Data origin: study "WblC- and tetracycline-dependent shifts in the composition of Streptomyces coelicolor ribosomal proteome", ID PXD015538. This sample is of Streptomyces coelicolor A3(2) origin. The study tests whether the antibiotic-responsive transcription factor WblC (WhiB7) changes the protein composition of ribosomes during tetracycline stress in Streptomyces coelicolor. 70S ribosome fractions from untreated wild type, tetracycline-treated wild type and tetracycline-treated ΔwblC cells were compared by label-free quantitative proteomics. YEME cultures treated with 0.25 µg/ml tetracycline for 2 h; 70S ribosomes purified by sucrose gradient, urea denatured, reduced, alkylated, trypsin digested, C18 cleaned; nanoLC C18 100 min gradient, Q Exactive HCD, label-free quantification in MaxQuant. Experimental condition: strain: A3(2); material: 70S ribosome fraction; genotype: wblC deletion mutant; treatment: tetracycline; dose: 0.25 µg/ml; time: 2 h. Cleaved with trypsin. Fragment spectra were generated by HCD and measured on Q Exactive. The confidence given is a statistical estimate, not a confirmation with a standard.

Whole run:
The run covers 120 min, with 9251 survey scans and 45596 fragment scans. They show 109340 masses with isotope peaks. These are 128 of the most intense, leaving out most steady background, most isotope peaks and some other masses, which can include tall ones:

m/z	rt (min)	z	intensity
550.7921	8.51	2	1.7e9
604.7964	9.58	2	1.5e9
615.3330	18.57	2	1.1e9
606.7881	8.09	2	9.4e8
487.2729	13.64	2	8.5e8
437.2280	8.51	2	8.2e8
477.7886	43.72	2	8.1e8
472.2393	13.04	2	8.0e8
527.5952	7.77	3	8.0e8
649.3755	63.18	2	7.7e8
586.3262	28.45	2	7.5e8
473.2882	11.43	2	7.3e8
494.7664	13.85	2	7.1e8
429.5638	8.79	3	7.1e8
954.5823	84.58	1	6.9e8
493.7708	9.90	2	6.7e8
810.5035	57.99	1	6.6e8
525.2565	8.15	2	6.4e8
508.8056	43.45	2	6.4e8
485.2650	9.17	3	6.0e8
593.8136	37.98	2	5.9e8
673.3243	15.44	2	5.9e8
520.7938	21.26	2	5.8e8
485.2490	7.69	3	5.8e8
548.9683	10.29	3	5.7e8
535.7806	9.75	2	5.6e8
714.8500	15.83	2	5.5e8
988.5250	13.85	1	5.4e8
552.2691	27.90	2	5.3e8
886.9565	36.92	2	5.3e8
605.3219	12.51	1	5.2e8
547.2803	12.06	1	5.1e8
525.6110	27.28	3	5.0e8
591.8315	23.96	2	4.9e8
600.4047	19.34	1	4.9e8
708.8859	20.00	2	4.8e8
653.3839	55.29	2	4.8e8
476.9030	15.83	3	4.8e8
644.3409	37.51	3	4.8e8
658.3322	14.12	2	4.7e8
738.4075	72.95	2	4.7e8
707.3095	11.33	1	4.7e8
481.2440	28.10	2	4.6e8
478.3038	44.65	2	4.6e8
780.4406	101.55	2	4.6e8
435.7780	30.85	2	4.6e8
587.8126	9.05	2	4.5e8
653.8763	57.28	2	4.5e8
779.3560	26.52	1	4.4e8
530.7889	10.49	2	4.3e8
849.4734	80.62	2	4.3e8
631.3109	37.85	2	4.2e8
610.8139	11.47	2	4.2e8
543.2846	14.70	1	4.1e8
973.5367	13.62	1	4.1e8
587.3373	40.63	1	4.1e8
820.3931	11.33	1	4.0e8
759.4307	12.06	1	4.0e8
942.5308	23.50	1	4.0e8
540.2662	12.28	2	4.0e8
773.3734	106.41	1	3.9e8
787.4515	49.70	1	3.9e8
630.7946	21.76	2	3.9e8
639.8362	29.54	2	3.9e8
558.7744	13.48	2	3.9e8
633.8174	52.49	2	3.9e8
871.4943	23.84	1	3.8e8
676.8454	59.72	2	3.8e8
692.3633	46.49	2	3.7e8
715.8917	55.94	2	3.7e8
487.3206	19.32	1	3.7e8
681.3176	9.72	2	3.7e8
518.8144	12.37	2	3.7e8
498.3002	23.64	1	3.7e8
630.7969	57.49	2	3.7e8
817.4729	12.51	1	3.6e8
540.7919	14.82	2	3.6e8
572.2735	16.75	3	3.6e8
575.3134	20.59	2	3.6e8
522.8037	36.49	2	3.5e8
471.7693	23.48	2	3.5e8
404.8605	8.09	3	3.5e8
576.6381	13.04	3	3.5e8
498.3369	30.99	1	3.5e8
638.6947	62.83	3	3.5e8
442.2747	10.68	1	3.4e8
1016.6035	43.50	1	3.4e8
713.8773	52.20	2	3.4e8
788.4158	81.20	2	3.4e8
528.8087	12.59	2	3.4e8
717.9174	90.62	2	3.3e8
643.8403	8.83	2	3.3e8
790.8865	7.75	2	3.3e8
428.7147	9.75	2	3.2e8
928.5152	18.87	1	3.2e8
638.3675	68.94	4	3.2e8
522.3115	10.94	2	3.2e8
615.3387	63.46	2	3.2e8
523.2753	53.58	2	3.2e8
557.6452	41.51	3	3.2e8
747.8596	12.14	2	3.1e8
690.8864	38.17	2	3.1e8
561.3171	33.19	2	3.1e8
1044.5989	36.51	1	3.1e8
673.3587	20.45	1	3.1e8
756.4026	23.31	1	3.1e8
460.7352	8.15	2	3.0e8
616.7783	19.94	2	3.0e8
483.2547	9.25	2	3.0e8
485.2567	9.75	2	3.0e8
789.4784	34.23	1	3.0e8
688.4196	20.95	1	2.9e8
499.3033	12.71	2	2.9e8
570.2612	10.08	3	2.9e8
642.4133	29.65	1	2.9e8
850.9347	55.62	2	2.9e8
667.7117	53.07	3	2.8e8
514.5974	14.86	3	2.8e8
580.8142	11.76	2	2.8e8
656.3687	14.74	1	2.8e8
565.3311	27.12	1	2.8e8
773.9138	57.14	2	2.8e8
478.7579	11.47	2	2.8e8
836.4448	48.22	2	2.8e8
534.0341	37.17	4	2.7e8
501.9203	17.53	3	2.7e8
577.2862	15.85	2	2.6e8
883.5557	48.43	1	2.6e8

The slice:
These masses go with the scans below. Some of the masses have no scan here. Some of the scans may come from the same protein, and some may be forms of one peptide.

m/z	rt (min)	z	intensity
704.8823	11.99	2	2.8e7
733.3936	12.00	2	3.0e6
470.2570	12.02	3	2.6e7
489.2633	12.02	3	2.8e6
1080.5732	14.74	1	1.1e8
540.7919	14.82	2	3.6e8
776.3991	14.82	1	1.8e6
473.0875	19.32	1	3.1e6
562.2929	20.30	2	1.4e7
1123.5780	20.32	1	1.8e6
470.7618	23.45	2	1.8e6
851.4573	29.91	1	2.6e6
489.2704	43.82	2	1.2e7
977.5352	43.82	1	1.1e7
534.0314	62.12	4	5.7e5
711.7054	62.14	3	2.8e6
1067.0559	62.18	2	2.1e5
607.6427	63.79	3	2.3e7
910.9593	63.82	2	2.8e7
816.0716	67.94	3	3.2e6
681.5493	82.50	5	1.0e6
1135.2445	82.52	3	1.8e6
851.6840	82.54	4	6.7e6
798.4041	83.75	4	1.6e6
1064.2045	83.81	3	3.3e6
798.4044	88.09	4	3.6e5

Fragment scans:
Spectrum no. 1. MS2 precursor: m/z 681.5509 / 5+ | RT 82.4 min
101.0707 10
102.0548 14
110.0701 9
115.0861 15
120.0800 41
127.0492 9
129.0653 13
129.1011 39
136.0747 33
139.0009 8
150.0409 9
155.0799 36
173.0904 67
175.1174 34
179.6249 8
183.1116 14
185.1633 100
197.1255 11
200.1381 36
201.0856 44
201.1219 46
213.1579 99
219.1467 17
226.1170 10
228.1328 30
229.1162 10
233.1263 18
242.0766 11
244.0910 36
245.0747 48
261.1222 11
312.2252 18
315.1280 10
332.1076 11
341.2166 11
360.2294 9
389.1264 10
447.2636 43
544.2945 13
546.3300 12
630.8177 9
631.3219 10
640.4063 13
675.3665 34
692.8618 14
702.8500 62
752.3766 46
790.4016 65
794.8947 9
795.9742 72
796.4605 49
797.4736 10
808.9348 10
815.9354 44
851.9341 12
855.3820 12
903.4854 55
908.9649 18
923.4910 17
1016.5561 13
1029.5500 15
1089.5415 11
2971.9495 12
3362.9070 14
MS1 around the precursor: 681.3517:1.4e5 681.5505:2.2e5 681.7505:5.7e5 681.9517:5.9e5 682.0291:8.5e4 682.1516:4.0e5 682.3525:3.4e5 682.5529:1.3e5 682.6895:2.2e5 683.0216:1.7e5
Identified fragments:
* 101.0707 = AG-CO internal
* 102.0548 = imm(E)
* 120.0800 = imm(F)
* 129.0653 = AG internal
* 155.0799 = AT-H2O internal
* 173.0904 = AT internal
* 175.1174 = y1
* 185.1633 = a2
* 201.0856 = AE internal
* 201.1219 = DI-CO internal
* 213.1579 = b2
* 229.1162 = DI internal
* 244.0910 = GAD internal
* 245.0747 = DE internal
* 312.2252 = b3
* 315.1280 = AGAD internal
* 332.1076 = SDE internal
* 360.2294 = y3
* 389.1264 = GSDE internal
* 447.2636 = y4
* 546.3300 = y5
* 630.8177 = y11++
* 631.3219 = y11++ iso1
* 675.3665 = y6
* 692.8618 = b14-H2O++
* 702.8500 = y13++
* 752.3766 = y14++
* 790.4016 = y7
* 808.9348 = y15++
* 903.4854 = y8
* 1016.5561 = y9
Proposed sequence: VLVFATGDRAEAATAAGADIVGSDELIDEVSKGR
Certainty: 90%
Source protein: Large ribosomal subunit protein uL1 (rplA, P48950)

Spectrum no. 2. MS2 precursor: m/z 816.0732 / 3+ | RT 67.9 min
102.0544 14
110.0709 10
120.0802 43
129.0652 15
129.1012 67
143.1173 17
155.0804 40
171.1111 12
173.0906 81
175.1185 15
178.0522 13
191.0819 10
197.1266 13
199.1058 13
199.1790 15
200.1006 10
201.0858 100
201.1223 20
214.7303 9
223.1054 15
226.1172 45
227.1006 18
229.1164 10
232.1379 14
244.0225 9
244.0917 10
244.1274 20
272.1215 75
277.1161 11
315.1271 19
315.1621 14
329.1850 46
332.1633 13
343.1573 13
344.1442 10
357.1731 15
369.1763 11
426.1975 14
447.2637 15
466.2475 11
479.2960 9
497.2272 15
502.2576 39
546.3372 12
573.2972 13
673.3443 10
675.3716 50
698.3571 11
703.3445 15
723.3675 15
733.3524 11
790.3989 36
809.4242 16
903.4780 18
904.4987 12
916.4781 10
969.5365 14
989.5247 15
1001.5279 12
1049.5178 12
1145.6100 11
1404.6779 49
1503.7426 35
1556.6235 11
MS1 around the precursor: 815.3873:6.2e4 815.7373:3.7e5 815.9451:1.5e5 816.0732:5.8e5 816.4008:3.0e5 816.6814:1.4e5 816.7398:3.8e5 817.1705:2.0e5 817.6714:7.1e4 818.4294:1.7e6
Identified fragments:
* 102.0544 = imm(E)
* 129.0652 = AG internal
* 173.0906 = a2
* 175.1185 = y1
* 200.1006 = AAG internal
* 201.0858 = b2
* 201.1223 = DI-CO internal
* 229.1164 = DI internal
* 232.1379 = y2
* 244.0917 = GAD internal
* 244.1274 = a3
* 272.1215 = b3
* 315.1271 = AGAD internal
* 315.1621 = a4
* 329.1850 = y6-H2O++
* 343.1573 = b4
* 344.1442 = DEV internal
* 357.1731 = GADI internal
* 426.1975 = b5-H2O
* 447.2637 = y4
* 497.2272 = b6-H2O
* 546.3372 = y5
* 573.2972 = y10++
* 675.3716 = y6
* 790.3989 = y7
* 903.4780 = y8
* 1145.6100 = y10
* 1404.6779 = y13
* 1503.7426 = y14
Proposed sequence: AEAATAAGADIVGSDELIDEVSKGR selected as M+1
Certainty: 99%
Source protein: Large ribosomal subunit protein uL1 (rplA, P48950)

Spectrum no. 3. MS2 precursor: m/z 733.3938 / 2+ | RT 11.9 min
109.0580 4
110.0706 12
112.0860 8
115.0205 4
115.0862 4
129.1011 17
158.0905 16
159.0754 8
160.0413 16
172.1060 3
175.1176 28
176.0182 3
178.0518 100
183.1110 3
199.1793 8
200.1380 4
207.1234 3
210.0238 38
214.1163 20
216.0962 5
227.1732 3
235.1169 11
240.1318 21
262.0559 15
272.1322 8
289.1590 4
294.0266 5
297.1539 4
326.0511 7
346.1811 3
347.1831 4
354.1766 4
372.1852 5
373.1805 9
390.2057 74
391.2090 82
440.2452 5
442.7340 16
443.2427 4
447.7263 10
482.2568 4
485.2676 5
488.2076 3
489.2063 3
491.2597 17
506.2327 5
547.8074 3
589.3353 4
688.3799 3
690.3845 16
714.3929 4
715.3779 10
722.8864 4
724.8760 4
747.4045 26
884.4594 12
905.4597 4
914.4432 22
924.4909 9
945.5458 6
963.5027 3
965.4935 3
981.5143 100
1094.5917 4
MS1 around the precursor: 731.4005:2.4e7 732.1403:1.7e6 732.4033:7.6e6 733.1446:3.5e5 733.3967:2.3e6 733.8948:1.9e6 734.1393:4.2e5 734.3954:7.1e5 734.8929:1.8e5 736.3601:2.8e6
Identified fragments:
* 110.0706 = imm(H)
* 112.0860 = imm(R-NH3)
* 158.0905 = y1-NH3
* 159.0754 = b2
* 175.1176 = y1
* 216.0962 = GTG internal
* 240.1318 = b3-H2O
* 354.1766 = b4-H2O
* 372.1852 = b4
* 442.7340 = y8++
* 482.2568 = y9-H2O++
* 485.2676 = b5
* 491.2597 = y9++
* 547.8074 = y10++
* 589.3353 = y5
* 690.3845 = y6
* 724.8760 = precursor-NH3++
* 747.4045 = y7
* 884.4594 = y8
* 963.5027 = y9-H2O
* 981.5143 = y9
* 1094.5917 = y10
Proposed sequence: GTVNLPHGTGK(+57.02)TAR
Certainty: 70%
Competing matches: something else [30%]
Source protein: Large ribosomal subunit protein uL1 (rplA, P48950), if the peptide is right

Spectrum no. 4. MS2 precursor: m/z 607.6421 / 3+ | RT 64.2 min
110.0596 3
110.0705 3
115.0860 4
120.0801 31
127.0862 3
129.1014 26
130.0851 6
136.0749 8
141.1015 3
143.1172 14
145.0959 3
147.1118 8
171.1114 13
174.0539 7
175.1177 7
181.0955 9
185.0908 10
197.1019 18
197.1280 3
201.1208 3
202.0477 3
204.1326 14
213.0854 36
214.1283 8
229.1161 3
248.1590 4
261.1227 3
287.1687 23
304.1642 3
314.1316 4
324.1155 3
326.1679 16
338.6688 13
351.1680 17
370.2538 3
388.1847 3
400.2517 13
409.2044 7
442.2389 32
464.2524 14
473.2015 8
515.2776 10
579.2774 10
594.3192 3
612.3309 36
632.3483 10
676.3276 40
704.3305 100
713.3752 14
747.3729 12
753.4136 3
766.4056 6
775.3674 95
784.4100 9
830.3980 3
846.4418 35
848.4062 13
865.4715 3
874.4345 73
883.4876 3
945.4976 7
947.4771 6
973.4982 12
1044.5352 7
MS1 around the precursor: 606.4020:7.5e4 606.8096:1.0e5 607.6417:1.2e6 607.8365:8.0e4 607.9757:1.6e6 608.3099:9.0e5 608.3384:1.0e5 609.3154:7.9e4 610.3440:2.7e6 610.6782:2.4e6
Identified fragments:
* 120.0801 = imm(F)
* 129.1014 = y1-H2O
* 130.0851 = y1-NH3
* 143.1172 = AV-CO internal
* 147.1118 = y1
* 171.1114 = AV internal
* 185.0908 = PD-CO internal
* 197.1019 = b2-NH3
* 201.1208 = LD-CO internal
* 204.1326 = y2
* 213.0854 = PD internal
* 214.1283 = b2
* 229.1161 = LD internal
* 261.1227 = LM(+15.99) internal
* 287.1687 = y3-CH4SO
* 314.1316 = TPD internal
* 326.1679 = PDL internal
* 338.6688 = y6++
* 351.1680 = y3
* 388.1847 = b7++
* 400.2517 = y4-CH4SO
* 442.2389 = b4
* 464.2524 = y4
* 473.2015 = PDLM(+15.99) internal
* 515.2776 = y5-CH4SO
* 579.2774 = y5
* 612.3309 = y6-CH4SO
* 676.3276 = y6
* 704.3305 = b6
* 713.3752 = y7-CH4SO
* 747.3729 = a7
* 775.3674 = b7
* 784.4100 = y8-CH4SO
* 830.3980 = y8-H2O
* 846.4418 = a8
* 848.4062 = y8
* 874.4345 = b8
* 947.4771 = y9
* 973.4982 = b9
* 1044.5352 = b10
Proposed sequence: GRLDFDAVVATPDLM(+15.99)GK
Certainty: 99%
Source protein: Large ribosomal subunit protein uL1 (rplA, P48950)

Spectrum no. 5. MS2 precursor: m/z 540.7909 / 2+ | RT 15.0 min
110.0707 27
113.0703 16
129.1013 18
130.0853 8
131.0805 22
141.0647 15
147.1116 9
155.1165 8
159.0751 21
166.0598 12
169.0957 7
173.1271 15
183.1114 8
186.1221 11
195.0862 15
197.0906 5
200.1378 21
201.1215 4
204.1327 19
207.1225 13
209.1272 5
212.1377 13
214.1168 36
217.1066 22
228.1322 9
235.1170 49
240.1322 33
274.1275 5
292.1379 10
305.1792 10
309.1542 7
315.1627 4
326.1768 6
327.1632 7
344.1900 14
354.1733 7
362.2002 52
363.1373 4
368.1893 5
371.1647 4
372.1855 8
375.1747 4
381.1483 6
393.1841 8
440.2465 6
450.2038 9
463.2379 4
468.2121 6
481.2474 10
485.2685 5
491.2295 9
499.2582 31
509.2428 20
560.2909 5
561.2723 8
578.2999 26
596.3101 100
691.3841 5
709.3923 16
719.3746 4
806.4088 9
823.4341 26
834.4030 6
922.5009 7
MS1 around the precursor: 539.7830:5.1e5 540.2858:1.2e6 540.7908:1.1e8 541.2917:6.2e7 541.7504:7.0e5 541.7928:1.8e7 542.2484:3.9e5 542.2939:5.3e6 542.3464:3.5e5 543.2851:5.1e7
Identified fragments:
* 110.0707 = imm(H)
* 129.1013 = y1-H2O
* 130.0853 = y1-NH3
* 131.0805 = a2
* 141.0647 = b2-H2O
* 147.1116 = y1
* 159.0751 = b2
* 173.1271 = TV-CO internal
* 183.1114 = TV-H2O internal
* 186.1221 = y2-H2O
* 195.0862 = HG internal
* 200.1378 = NL-CO internal
* 201.1215 = TV internal
* 204.1327 = y2
* 207.1225 = PH-CO internal
* 214.1168 = VN internal
* 228.1322 = NL internal
* 235.1170 = PH internal
* 240.1322 = b3-H2O
* 292.1379 = PHG internal
* 305.1792 = y3
* 315.1627 = TVN internal
* 344.1900 = y4-H2O
* 354.1733 = b4-H2O
* 362.2002 = y4
* 372.1855 = b4
* 393.1841 = PHGT internal
* 450.2038 = PHGTG internal
* 481.2474 = y5-H2O
* 485.2685 = b5
* 499.2582 = y5
* 578.2999 = y6-H2O
* 596.3101 = y6
* 691.3841 = y7-H2O
* 709.3923 = y7
* 719.3746 = b7
* 806.4088 = y8-NH3
* 823.4341 = y8
* 922.5009 = y9
Proposed sequence: GTVNLPHGTGK
Certainty: 99%
Source protein: Large ribosomal subunit protein uL1 (rplA, P48950)

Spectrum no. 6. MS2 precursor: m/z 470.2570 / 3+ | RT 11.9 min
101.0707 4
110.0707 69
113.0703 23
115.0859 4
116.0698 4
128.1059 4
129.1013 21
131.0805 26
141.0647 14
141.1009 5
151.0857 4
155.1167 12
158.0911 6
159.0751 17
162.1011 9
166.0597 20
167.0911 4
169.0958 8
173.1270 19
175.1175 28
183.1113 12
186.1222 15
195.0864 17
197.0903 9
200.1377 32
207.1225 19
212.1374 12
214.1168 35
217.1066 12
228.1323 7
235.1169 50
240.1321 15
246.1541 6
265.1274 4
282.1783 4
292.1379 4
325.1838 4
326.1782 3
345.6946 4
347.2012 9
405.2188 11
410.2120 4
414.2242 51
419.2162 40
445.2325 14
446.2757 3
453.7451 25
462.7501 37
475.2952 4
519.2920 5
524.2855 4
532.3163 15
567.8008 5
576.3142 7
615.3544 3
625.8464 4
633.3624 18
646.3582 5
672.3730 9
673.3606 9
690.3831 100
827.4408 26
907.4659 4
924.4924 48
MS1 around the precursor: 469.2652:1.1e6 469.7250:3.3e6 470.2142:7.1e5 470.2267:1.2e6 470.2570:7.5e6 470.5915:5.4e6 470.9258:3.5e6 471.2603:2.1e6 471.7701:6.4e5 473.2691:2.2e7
Compared with scan 5, the neutral mass is about 328.18 Da heavier. Recurring here: scan 5's b2. Moved by the same mass: scan 5's y1 to 475.2952 (y4 here), y2 to 532.3163 (y5 here), y3 to 633.3624 (y6 here), y4 to 690.3831 (y7 here), y5 to 827.4408 (y8 here).
Identified fragments:
* 110.0707 = imm(H)
* 131.0805 = a2
* 141.0647 = b2-H2O
* 158.0911 = y1-NH3
* 159.0751 = b2
* 167.0911 = HG-CO internal
* 175.1175 = y1
* 186.1222 = GK internal
* 195.0864 = HG internal
* 200.1377 = NL-CO internal
* 207.1225 = PH-CO internal
* 214.1168 = VN internal
* 228.1323 = NL internal
* 235.1169 = PH internal
* 240.1321 = b3-H2O
* 246.1541 = y2
* 292.1379 = PHG internal
* 325.1838 = NLP internal
* 345.6946 = y7++
* 347.2012 = y3
* 405.2188 = y8-H2O++
* 414.2242 = y8++
* 453.7451 = y9-H2O++
* 462.7501 = y9++
* 475.2952 = y4
* 519.2920 = y10++
* 532.3163 = y5
* 567.8008 = y11-NH3++
* 576.3142 = y11++
* 615.3544 = y6-H2O
* 625.8464 = y12++
* 633.3624 = y6
* 672.3730 = y7-H2O
* 673.3606 = y7-NH3
* 690.3831 = y7
* 827.4408 = y8
* 907.4659 = y9-NH3
* 924.4924 = y9
Proposed sequence: GTVNLPHGTGKTAR
Certainty: 99%
Source protein: Large ribosomal subunit protein uL1 (rplA, P48950)

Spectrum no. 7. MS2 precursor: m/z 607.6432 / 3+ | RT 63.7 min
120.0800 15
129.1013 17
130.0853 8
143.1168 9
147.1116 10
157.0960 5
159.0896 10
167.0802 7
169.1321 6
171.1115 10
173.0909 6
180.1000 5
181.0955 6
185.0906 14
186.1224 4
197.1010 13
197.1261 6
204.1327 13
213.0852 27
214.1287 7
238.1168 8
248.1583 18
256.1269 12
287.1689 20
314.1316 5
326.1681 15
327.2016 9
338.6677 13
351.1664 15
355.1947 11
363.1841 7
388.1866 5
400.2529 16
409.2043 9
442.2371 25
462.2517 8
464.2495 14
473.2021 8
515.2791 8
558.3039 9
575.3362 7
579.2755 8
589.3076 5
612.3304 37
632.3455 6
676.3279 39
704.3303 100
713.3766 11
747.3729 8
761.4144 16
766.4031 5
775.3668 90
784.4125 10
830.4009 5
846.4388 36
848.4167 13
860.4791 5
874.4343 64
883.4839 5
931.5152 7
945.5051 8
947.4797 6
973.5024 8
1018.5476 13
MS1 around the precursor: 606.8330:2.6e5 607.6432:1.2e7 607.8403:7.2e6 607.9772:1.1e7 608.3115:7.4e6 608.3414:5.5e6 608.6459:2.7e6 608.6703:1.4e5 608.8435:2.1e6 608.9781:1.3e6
Same precursor as scan 4. Shared peaks include that scan's y2, y3, y4, y5, y6, y6++, y8 and y9.
Identified fragments:
* 120.0800 = imm(F)
* 129.1013 = y1-H2O
* 130.0853 = y1-NH3
* 143.1168 = AV-CO internal
* 147.1116 = y1
* 171.1115 = AV internal
* 173.0909 = AT internal
* 185.0906 = PD-CO internal
* 186.1224 = y2-H2O
* 197.1010 = b2-NH3
* 204.1327 = y2
* 213.0852 = PD internal
* 214.1287 = b2
* 287.1689 = y3-CH4SO
* 314.1316 = TPD internal
* 326.1681 = PDL internal
* 338.6677 = y6++
* 351.1664 = y3
* 388.1866 = b7++
* 400.2529 = y4-CH4SO
* 442.2371 = b4
* 464.2495 = y4
* 473.2021 = PDLM(+15.99) internal
* 515.2791 = y5-CH4SO
* 579.2755 = y5
* 589.3076 = b5
* 612.3304 = y6-CH4SO
* 676.3279 = y6
* 704.3303 = b6
* 713.3766 = y7-CH4SO
* 747.3729 = a7
* 775.3668 = b7
* 784.4125 = y8-CH4SO
* 830.4009 = y8-H2O
* 846.4388 = a8
* 848.4167 = y8
* 874.4343 = b8
* 883.4839 = y9-CH4SO
* 945.5051 = a9
* 947.4797 = y9
* 973.5024 = b9
Proposed sequence: GRLDFDAVVATPDLM(+15.99)GK
Certainty: 99%
Source protein: Large ribosomal subunit protein uL1 (rplA, P48950)
Likely interfering peptide: VPSAVWIVDTK [z=2] - b2 197.1261, y2 248.1583, b4 355.1947, y3 363.1841, y4 462.2517, y5 575.3362, y6 761.4144, y7 860.4791, y8 931.5152, y9 1018.5476

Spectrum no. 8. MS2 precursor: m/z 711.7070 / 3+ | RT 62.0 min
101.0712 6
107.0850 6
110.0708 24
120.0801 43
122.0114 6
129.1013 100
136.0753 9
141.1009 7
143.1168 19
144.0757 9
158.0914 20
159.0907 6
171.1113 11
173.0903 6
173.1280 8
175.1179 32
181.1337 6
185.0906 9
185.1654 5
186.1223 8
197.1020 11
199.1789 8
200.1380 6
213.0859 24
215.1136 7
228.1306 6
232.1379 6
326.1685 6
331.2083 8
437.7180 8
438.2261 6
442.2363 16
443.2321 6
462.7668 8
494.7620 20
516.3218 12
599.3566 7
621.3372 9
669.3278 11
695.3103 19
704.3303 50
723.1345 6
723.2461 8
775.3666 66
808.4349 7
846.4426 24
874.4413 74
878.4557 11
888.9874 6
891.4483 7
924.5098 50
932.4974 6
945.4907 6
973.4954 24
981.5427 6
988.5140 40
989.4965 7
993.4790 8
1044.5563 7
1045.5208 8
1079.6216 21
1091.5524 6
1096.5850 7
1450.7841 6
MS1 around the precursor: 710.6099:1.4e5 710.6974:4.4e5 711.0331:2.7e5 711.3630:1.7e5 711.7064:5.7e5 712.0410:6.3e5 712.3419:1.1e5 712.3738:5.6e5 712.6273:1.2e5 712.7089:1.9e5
Relative to scan 7, this peptide measures about 312.19 Da heavier. The peaks in common include that scan's b4, b6, b7, b8 and b9. Moved by the same mass, divided by the ion's charge: that scan's y2 to 516.3218 (y5 here), y6 to 988.5140 (y9 here), y6++ to 494.7620 (y9++ here).
Identified fragments:
* 120.0801 = imm(F)
* 143.1168 = AV-CO internal
* 158.0914 = y1-NH3
* 171.1113 = AV internal
* 173.0903 = AT internal
* 175.1179 = y1
* 185.0906 = PD-CO internal
* 186.1223 = GK internal
* 197.1020 = b2-NH3
* 213.0859 = PD internal
* 215.1136 = y2-NH3
* 232.1379 = y2
* 326.1685 = PDL internal
* 331.2083 = y3
* 437.7180 = b8++
* 442.2363 = b4
* 494.7620 = y9++
* 516.3218 = y5
* 599.3566 = y6-CH4SO
* 621.3372 = y12-H2O++
* 704.3303 = b6
* 775.3666 = b7
* 846.4426 = y16++
* 874.4413 = b8
* 973.4954 = b9
* 988.5140 = y9
* 1044.5563 = b10
Proposed sequence: GRLDFDAVVATPDLM(+15.99)GKVGR
Certainty: 99%
Source protein: Large ribosomal subunit protein uL1 (rplA, P48950)

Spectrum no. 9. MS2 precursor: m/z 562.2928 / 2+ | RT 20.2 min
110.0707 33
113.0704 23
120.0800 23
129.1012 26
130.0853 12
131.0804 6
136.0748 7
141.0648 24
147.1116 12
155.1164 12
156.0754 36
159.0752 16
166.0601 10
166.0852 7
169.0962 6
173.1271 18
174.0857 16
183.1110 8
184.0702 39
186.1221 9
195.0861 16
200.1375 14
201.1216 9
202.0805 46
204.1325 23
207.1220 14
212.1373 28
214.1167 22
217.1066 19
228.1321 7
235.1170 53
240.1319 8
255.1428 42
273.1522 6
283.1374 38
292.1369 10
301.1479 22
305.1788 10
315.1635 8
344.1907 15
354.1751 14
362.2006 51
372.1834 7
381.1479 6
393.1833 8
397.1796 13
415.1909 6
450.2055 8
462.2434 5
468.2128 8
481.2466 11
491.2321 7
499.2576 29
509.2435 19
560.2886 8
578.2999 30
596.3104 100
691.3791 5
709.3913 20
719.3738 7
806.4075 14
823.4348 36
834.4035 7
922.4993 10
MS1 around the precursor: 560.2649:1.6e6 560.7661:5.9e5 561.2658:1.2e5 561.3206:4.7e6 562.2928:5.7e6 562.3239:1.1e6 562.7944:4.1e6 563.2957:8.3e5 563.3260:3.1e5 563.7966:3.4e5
Compared with scan 5, the neutral mass is about 43.00 Da heavier. The peaks in common include scan 5's y2, y3, y4, y5, y6, y7, y8 and y9. Shifted by that mass: scan 5's b2 to 202.0805, b4 to 415.1909.
Identified fragments:
* 110.0707 = imm(H)
* 129.1012 = y1-H2O
* 130.0853 = y1-NH3
* 131.0804 = GT-CO internal
* 141.0648 = GT-H2O internal
* 147.1116 = y1
* 159.0752 = GT internal
* 173.1271 = TV-CO internal
* 174.0857 = a2
* 183.1110 = TV-H2O internal
* 184.0702 = b2-H2O
* 186.1221 = y2-H2O
* 195.0861 = HG internal
* 200.1375 = NL-CO internal
* 201.1216 = TV internal
* 202.0805 = b2
* 204.1325 = y2
* 207.1220 = PH-CO internal
* 214.1167 = VN internal
* 228.1321 = NL internal
* 235.1170 = PH internal
* 273.1522 = a3
* 283.1374 = b3-H2O
* 292.1369 = PHG internal
* 301.1479 = b3
* 305.1788 = y3
* 315.1635 = TVN internal
* 344.1907 = y4-H2O
* 362.2006 = y4
* 393.1833 = PHGT internal
* 397.1796 = b4-H2O
* 415.1909 = b4
* 450.2055 = PHGTG internal
* 462.2434 = NLPH internal
* 481.2466 = y5-H2O
* 499.2576 = y5
* 578.2999 = y6-H2O
* 596.3104 = y6
* 691.3791 = y7-H2O
* 709.3913 = y7
* 806.4075 = y8-NH3
* 823.4348 = y8
* 922.4993 = y9
Proposed sequence: (+43.01)-GTVNLPHGTGK
Certainty: 90%
Source protein: Large ribosomal subunit protein uL1 (rplA, P48950)

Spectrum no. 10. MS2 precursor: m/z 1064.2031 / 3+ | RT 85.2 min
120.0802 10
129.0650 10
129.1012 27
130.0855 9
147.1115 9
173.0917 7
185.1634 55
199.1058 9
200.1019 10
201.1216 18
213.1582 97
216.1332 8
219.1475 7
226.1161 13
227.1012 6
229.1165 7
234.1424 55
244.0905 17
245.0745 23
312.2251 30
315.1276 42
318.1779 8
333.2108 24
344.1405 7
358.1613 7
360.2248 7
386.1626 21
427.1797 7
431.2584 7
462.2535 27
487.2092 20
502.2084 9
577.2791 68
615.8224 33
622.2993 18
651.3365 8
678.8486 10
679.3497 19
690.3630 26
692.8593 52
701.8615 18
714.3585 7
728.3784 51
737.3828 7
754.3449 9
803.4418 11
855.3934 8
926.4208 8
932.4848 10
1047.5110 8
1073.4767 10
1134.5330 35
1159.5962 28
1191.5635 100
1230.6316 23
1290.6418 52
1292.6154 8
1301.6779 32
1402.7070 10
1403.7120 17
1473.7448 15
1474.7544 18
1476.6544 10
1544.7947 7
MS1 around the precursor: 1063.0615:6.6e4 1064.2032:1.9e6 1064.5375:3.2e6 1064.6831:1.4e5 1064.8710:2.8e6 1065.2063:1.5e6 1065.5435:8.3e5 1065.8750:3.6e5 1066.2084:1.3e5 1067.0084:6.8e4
Relative to scan 1, this peptide measures about 213.13 Da lighter. Recurring here: scan 1's b2 and b3. Moved by the same mass: that scan's y7 to 577.2791 (y5 here), y8 to 690.3630 (y6 here), y9 to 803.4418 (y7 here).
Identified fragments:
* 120.0802 = imm(F)
* 129.0650 = AG internal
* 129.1012 = y1-H2O
* 130.0855 = y1-NH3
* 147.1115 = y1
* 173.0917 = AT internal
* 185.1634 = a2
* 200.1019 = AAG internal
* 201.1216 = DI-CO internal
* 213.1582 = b2
* 216.1332 = y2-H2O
* 229.1165 = DI internal
* 234.1424 = y2
* 244.0905 = GAD internal
* 245.0745 = DE internal
* 312.2251 = b3
* 315.1276 = AGAD internal
* 318.1779 = VFA internal
* 333.2108 = y3
* 344.1405 = DEV internal
* 360.2248 = LVF internal
* 431.2584 = LVFA internal
* 462.2535 = y4
* 577.2791 = y5
* 615.8224 = b12++
* 651.3365 = b13++
* 690.3630 = y6
* 692.8593 = b14-H2O++
* 701.8615 = b14++
* 728.3784 = b15-H2O++
* 737.3828 = b15++
* 803.4418 = y7
* 932.4848 = y8
* 1047.5110 = y9
* 1134.5330 = y10
* 1159.5962 = b11
* 1191.5635 = y11
* 1230.6316 = b12
* 1290.6418 = y12
* 1301.6779 = b13
* 1402.7070 = b14
* 1403.7120 = y13
* 1473.7448 = b15
* 1474.7544 = b15 iso1
* 1544.7947 = b16
Proposed sequence: VLVFATGDRAEAATAAGADIVGSDELIDEVSK
Certainty: 99%
Source protein: Large ribosomal subunit protein uL1 (rplA, P48950)

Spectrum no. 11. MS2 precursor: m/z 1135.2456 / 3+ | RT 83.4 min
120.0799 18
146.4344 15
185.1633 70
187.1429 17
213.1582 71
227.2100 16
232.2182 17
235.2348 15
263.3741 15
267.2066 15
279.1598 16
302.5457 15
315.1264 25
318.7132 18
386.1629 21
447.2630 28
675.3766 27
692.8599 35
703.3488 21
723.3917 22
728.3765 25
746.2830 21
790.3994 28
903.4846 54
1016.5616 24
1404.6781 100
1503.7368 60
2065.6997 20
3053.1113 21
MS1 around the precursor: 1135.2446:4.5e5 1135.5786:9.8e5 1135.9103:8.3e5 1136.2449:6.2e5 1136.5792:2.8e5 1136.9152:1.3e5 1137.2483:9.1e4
Same neutral mass as scan 1, in a different charge state. The peaks in common include that scan's b2, y4, y6, y7, y8 and y9.
Identified fragments:
* 120.0799 = imm(F)
* 185.1633 = a2
* 213.1582 = b2
* 315.1264 = AGAD internal
* 447.2630 = y4
* 675.3766 = y6
* 692.8599 = b14-H2O++
* 728.3765 = b15-H2O++
* 790.3994 = y7
* 903.4846 = y8
* 1016.5616 = y9
* 1404.6781 = y13
* 1503.7368 = y14
Proposed sequence: VLVFATGDRAEAATAAGADIVGSDELIDEVSKGR
Certainty: 60%
Competing matches: something else [40%]
Source protein: Large ribosomal subunit protein uL1 (rplA, P48950), if the peptide is right

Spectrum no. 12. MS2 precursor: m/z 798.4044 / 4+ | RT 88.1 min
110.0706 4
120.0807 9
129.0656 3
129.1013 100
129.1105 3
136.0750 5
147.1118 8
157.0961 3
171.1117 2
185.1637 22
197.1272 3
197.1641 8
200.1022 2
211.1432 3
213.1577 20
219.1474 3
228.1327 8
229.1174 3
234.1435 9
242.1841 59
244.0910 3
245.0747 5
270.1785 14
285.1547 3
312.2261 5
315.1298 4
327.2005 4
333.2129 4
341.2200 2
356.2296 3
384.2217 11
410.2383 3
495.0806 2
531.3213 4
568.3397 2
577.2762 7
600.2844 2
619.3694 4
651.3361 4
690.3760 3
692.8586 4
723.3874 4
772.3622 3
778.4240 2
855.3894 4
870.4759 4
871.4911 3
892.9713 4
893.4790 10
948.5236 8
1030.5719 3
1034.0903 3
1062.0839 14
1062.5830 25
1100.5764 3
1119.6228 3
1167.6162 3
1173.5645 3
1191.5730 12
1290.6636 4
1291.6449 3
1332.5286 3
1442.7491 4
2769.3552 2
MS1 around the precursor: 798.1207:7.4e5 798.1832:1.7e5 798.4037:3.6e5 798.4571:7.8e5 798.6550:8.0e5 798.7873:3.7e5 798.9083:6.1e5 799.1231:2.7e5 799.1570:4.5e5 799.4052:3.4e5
The same neutral mass as scan 10, in a different charge state, but 3 min later. Recurring here: that scan's b13++, y1, y2, y3, y5, y6, y11 and y12.
Identified fragments:
* 120.0807 = imm(F)
* 129.1013 = y1-H2O
* 147.1118 = y1
* 185.1637 = a2
* 200.1022 = AAG internal
* 213.1577 = b2
* 234.1435 = y2
* 244.0910 = GAD internal
* 270.1785 = IVG internal
* 312.2261 = b3
* 315.1298 = AGAD internal
* 333.2129 = y3
* 577.2762 = y5
* 651.3361 = b13++
* 690.3760 = y6
* 692.8586 = b14-H2O++
* 1030.5719 = b10
* 1173.5645 = y11-H2O
* 1191.5730 = y11
* 1290.6636 = y12
Proposed sequence: VLVFATGDRAEAATAAGADIVGSDELIDEVSK
Certainty: 90%
Source protein: Large ribosomal subunit protein uL1 (rplA, P48950)

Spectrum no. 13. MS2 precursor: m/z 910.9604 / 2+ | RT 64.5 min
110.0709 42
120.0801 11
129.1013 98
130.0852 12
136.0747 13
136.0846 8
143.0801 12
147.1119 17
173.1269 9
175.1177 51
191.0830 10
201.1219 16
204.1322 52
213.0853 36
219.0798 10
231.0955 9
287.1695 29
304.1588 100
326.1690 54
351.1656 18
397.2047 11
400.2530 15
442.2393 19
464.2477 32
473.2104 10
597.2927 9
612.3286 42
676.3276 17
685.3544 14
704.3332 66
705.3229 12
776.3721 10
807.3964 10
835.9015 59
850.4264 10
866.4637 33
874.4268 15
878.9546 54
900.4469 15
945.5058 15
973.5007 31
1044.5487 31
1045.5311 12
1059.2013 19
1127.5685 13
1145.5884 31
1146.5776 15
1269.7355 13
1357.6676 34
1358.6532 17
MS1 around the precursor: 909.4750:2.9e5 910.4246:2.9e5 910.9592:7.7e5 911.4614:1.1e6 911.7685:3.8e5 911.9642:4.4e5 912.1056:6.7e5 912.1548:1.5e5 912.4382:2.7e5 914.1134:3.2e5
The same neutral mass as scan 7, in a different charge state. Recurring here: that scan's b6, b8, b9, y1, y2, y3, y4 and y6.
Identified fragments:
* 120.0801 = imm(F)
* 129.1013 = y1-H2O
* 130.0852 = y1-NH3
* 147.1119 = y1
* 204.1322 = y2
* 287.1695 = y3-CH4SO
* 326.1690 = PDL internal
* 351.1656 = y3
* 400.2530 = y4-CH4SO
* 442.2393 = b4
* 464.2477 = y4
* 612.3286 = y6-CH4SO
* 676.3276 = y6
* 704.3332 = b6
* 874.4268 = b8
* 878.9546 = precursor-CH4SO++
* 945.5058 = a9
* 973.5007 = b9
* 1044.5487 = b10
* 1127.5685 = b11-H2O
* 1145.5884 = b11
* 1357.6676 = b13
Proposed sequence: GRLDFDAVVATPDLM(+15.99)GK
Certainty: 99%
Source protein: Large ribosomal subunit protein uL1 (rplA, P48950)

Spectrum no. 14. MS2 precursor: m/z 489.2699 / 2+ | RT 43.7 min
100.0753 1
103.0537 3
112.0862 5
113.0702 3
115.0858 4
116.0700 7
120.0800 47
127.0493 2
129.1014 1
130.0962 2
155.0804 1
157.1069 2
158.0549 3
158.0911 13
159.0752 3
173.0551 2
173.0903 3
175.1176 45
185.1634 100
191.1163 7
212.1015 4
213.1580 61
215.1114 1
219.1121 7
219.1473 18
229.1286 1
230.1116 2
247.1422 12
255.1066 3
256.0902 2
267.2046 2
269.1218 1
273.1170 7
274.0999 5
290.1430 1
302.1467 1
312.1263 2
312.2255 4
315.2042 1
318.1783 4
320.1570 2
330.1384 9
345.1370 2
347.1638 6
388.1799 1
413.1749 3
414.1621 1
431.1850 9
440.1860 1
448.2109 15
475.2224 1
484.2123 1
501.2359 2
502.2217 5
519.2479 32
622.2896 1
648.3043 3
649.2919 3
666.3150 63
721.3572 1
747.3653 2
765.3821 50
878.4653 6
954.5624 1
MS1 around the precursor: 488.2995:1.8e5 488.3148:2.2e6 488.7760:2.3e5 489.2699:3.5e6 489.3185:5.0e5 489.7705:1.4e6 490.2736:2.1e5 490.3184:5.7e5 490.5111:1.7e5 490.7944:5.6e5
Against scan 1, this peptide measures about 2426.19 Da lighter. The peaks in common include that scan's b2, b3 and y1.
Identified fragments:
* 112.0862 = imm(R-NH3)
* 120.0800 = imm(F)
* 155.0804 = AT-H2O internal
* 157.1069 = y1-H2O
* 158.0911 = y1-NH3
* 159.0752 = TG internal
* 173.0551 = GD internal
* 173.0903 = AT internal
* 175.1176 = y1
* 185.1634 = a2
* 191.1163 = FA-CO internal
* 212.1015 = ATG-H2O internal
* 213.1580 = b2
* 219.1121 = FA internal
* 219.1473 = VF-CO internal
* 230.1116 = ATG internal
* 247.1422 = VF internal
* 256.0902 = TGD-H2O internal
* 273.1170 = y2-NH3
* 274.0999 = TGD internal
* 290.1430 = y2
* 302.1467 = FAT-H2O internal
* 312.2255 = b3
* 318.1783 = VFA internal
* 320.1570 = FAT internal
* 330.1384 = y3-NH3
* 345.1370 = ATGD internal
* 347.1638 = y3
* 431.1850 = y4-NH3
* 448.2109 = y4
* 501.2359 = y5-H2O
* 502.2217 = y5-NH3
* 519.2479 = y5
* 648.3043 = y6-H2O
* 649.2919 = y6-NH3
* 666.3150 = y6
* 747.3653 = y7-H2O
* 765.3821 = y7
* 878.4653 = y8
Proposed sequence: VLVFATGDR
Certainty: 99%
Source protein: Large ribosomal subunit protein uL1 (rplA, P48950)

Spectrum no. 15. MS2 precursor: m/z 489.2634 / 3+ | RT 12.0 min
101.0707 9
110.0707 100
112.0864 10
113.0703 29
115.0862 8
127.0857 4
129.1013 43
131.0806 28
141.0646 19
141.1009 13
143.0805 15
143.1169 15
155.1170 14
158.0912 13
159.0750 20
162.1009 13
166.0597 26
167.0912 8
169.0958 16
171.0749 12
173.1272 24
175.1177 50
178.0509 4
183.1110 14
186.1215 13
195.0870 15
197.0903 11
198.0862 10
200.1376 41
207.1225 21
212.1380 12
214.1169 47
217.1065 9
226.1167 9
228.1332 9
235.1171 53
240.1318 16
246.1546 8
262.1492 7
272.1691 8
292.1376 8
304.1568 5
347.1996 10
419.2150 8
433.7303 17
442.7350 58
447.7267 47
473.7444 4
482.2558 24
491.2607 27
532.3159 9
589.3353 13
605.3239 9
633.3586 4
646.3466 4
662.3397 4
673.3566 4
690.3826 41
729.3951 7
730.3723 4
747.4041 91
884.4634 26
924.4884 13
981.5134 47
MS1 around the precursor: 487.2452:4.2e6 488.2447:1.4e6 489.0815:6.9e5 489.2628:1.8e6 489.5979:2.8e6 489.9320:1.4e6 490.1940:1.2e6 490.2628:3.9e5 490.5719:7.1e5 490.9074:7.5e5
Against scan 6, this peptide measures about 57.02 Da heavier. Shared peaks include scan 6's b2, y1, y2 and y3. Shifted by that mass: that scan's y4 to 532.3159, y5 to 589.3353, y6 to 690.3826, y7 to 747.4041, y8 to 884.4634.
Identified fragments:
* 110.0707 = imm(H)
* 112.0864 = imm(R-NH3)
* 131.0806 = a2
* 141.0646 = b2-H2O
* 158.0912 = y1-NH3
* 159.0750 = b2
* 167.0912 = HG-CO internal
* 175.1177 = y1
* 186.1215 = VN-CO internal
* 195.0870 = HG internal
* 200.1376 = NL-CO internal
* 207.1225 = PH-CO internal
* 214.1169 = VN internal
* 228.1332 = NL internal
* 235.1171 = PH internal
* 240.1318 = b3-H2O
* 246.1546 = y2
* 292.1376 = PHG internal
* 347.1996 = y3
* 433.7303 = y8-H2O++
* 442.7350 = y8++
* 482.2558 = y9-H2O++
* 491.2607 = y9++
* 532.3159 = y4
* 589.3353 = y5
* 673.3566 = y6-NH3
* 690.3826 = y6
* 729.3951 = y7-H2O
* 730.3723 = y7-NH3
* 747.4041 = y7
* 884.4634 = y8
* 981.5134 = y9
Proposed sequence: GTVNLPHGTGK(+57.02)TAR
Certainty: 90%
Source protein: Large ribosomal subunit protein uL1 (rplA, P48950)

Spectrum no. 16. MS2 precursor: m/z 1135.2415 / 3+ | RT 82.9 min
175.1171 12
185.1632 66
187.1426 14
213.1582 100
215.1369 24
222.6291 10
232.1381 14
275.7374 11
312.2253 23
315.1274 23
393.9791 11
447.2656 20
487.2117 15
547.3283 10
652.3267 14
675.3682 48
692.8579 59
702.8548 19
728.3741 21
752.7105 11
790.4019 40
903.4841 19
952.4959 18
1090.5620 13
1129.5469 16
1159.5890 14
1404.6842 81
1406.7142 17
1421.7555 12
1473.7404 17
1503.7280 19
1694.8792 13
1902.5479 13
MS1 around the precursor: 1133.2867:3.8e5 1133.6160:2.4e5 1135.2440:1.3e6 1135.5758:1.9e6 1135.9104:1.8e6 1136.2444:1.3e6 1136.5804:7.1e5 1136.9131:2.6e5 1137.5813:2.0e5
The same neutral mass as scan 1, at another charge and at about the same time. The peaks in common include scan 1's b2, b3, y1, y4, y6, y7, y8 and y13++.
Identified fragments:
* 175.1171 = y1
* 185.1632 = a2
* 213.1582 = b2
* 232.1381 = y2
* 312.2253 = b3
* 315.1274 = AGAD internal
* 447.2656 = y4
* 675.3682 = y6
* 692.8579 = b14-H2O++
* 702.8548 = y13++
* 728.3741 = b15-H2O++
* 790.4019 = y7
* 903.4841 = y8
* 1129.5469 = precursor-NH3+++
* 1159.5890 = b11
* 1404.6842 = y13
* 1473.7404 = b15
* 1503.7280 = y14
Proposed sequence: VLVFATGDRAEAATAAGADIVGSDELIDEVSKGR
Certainty: 90%
Source protein: Large ribosomal subunit protein uL1 (rplA, P48950)

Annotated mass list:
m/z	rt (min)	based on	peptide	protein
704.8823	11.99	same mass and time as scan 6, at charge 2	GTVNLPHGTGKTAR	rplA
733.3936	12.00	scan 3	GTVNLPHGTGK(+57.02)TAR (uncertain)	rplA, if the peptide is right
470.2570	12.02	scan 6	GTVNLPHGTGKTAR	rplA
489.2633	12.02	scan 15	GTVNLPHGTGK(+57.02)TAR	rplA
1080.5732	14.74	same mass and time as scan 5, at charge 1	GTVNLPHGTGK	rplA
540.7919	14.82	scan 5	GTVNLPHGTGK	rplA
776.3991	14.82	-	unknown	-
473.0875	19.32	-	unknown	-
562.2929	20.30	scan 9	(+43.01)-GTVNLPHGTGK	rplA
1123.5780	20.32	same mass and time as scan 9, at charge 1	(+43.01)-GTVNLPHGTGK	rplA
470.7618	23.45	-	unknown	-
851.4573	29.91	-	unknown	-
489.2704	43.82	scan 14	VLVFATGDR	rplA
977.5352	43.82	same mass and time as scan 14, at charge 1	VLVFATGDR	rplA
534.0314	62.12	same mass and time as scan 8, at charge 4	GRLDFDAVVATPDLM(+15.99)GKVGR	rplA
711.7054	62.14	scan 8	GRLDFDAVVATPDLM(+15.99)GKVGR	rplA
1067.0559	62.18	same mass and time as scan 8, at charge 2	GRLDFDAVVATPDLM(+15.99)GKVGR	rplA
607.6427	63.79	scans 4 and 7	GRLDFDAVVATPDLM(+15.99)GK	rplA
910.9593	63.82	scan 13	GRLDFDAVVATPDLM(+15.99)GK	rplA
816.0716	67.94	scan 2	AEAATAAGADIVGSDELIDEVSKGR selected as M+1	rplA
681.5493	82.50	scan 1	VLVFATGDRAEAATAAGADIVGSDELIDEVSKGR	rplA
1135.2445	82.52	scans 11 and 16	VLVFATGDRAEAATAAGADIVGSDELIDEVSKGR	rplA
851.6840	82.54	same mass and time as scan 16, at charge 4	VLVFATGDRAEAATAAGADIVGSDELIDEVSKGR	rplA
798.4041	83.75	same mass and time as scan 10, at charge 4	VLVFATGDRAEAATAAGADIVGSDELIDEVSK	rplA
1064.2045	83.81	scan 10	VLVFATGDRAEAATAAGADIVGSDELIDEVSK	rplA
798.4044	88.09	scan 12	VLVFATGDRAEAATAAGADIVGSDELIDEVSK	rplA

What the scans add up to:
- Scans 1, 2, 4, 5, 6, 7, 8, 9, 10, 12, 13, 14, 15 and 16: 8 peptides of Large ribosomal subunit protein uL1 (rplA, P48950). These scans cover residues 61-126 of its 241 residues. Scans 3 and 11 may belong here too.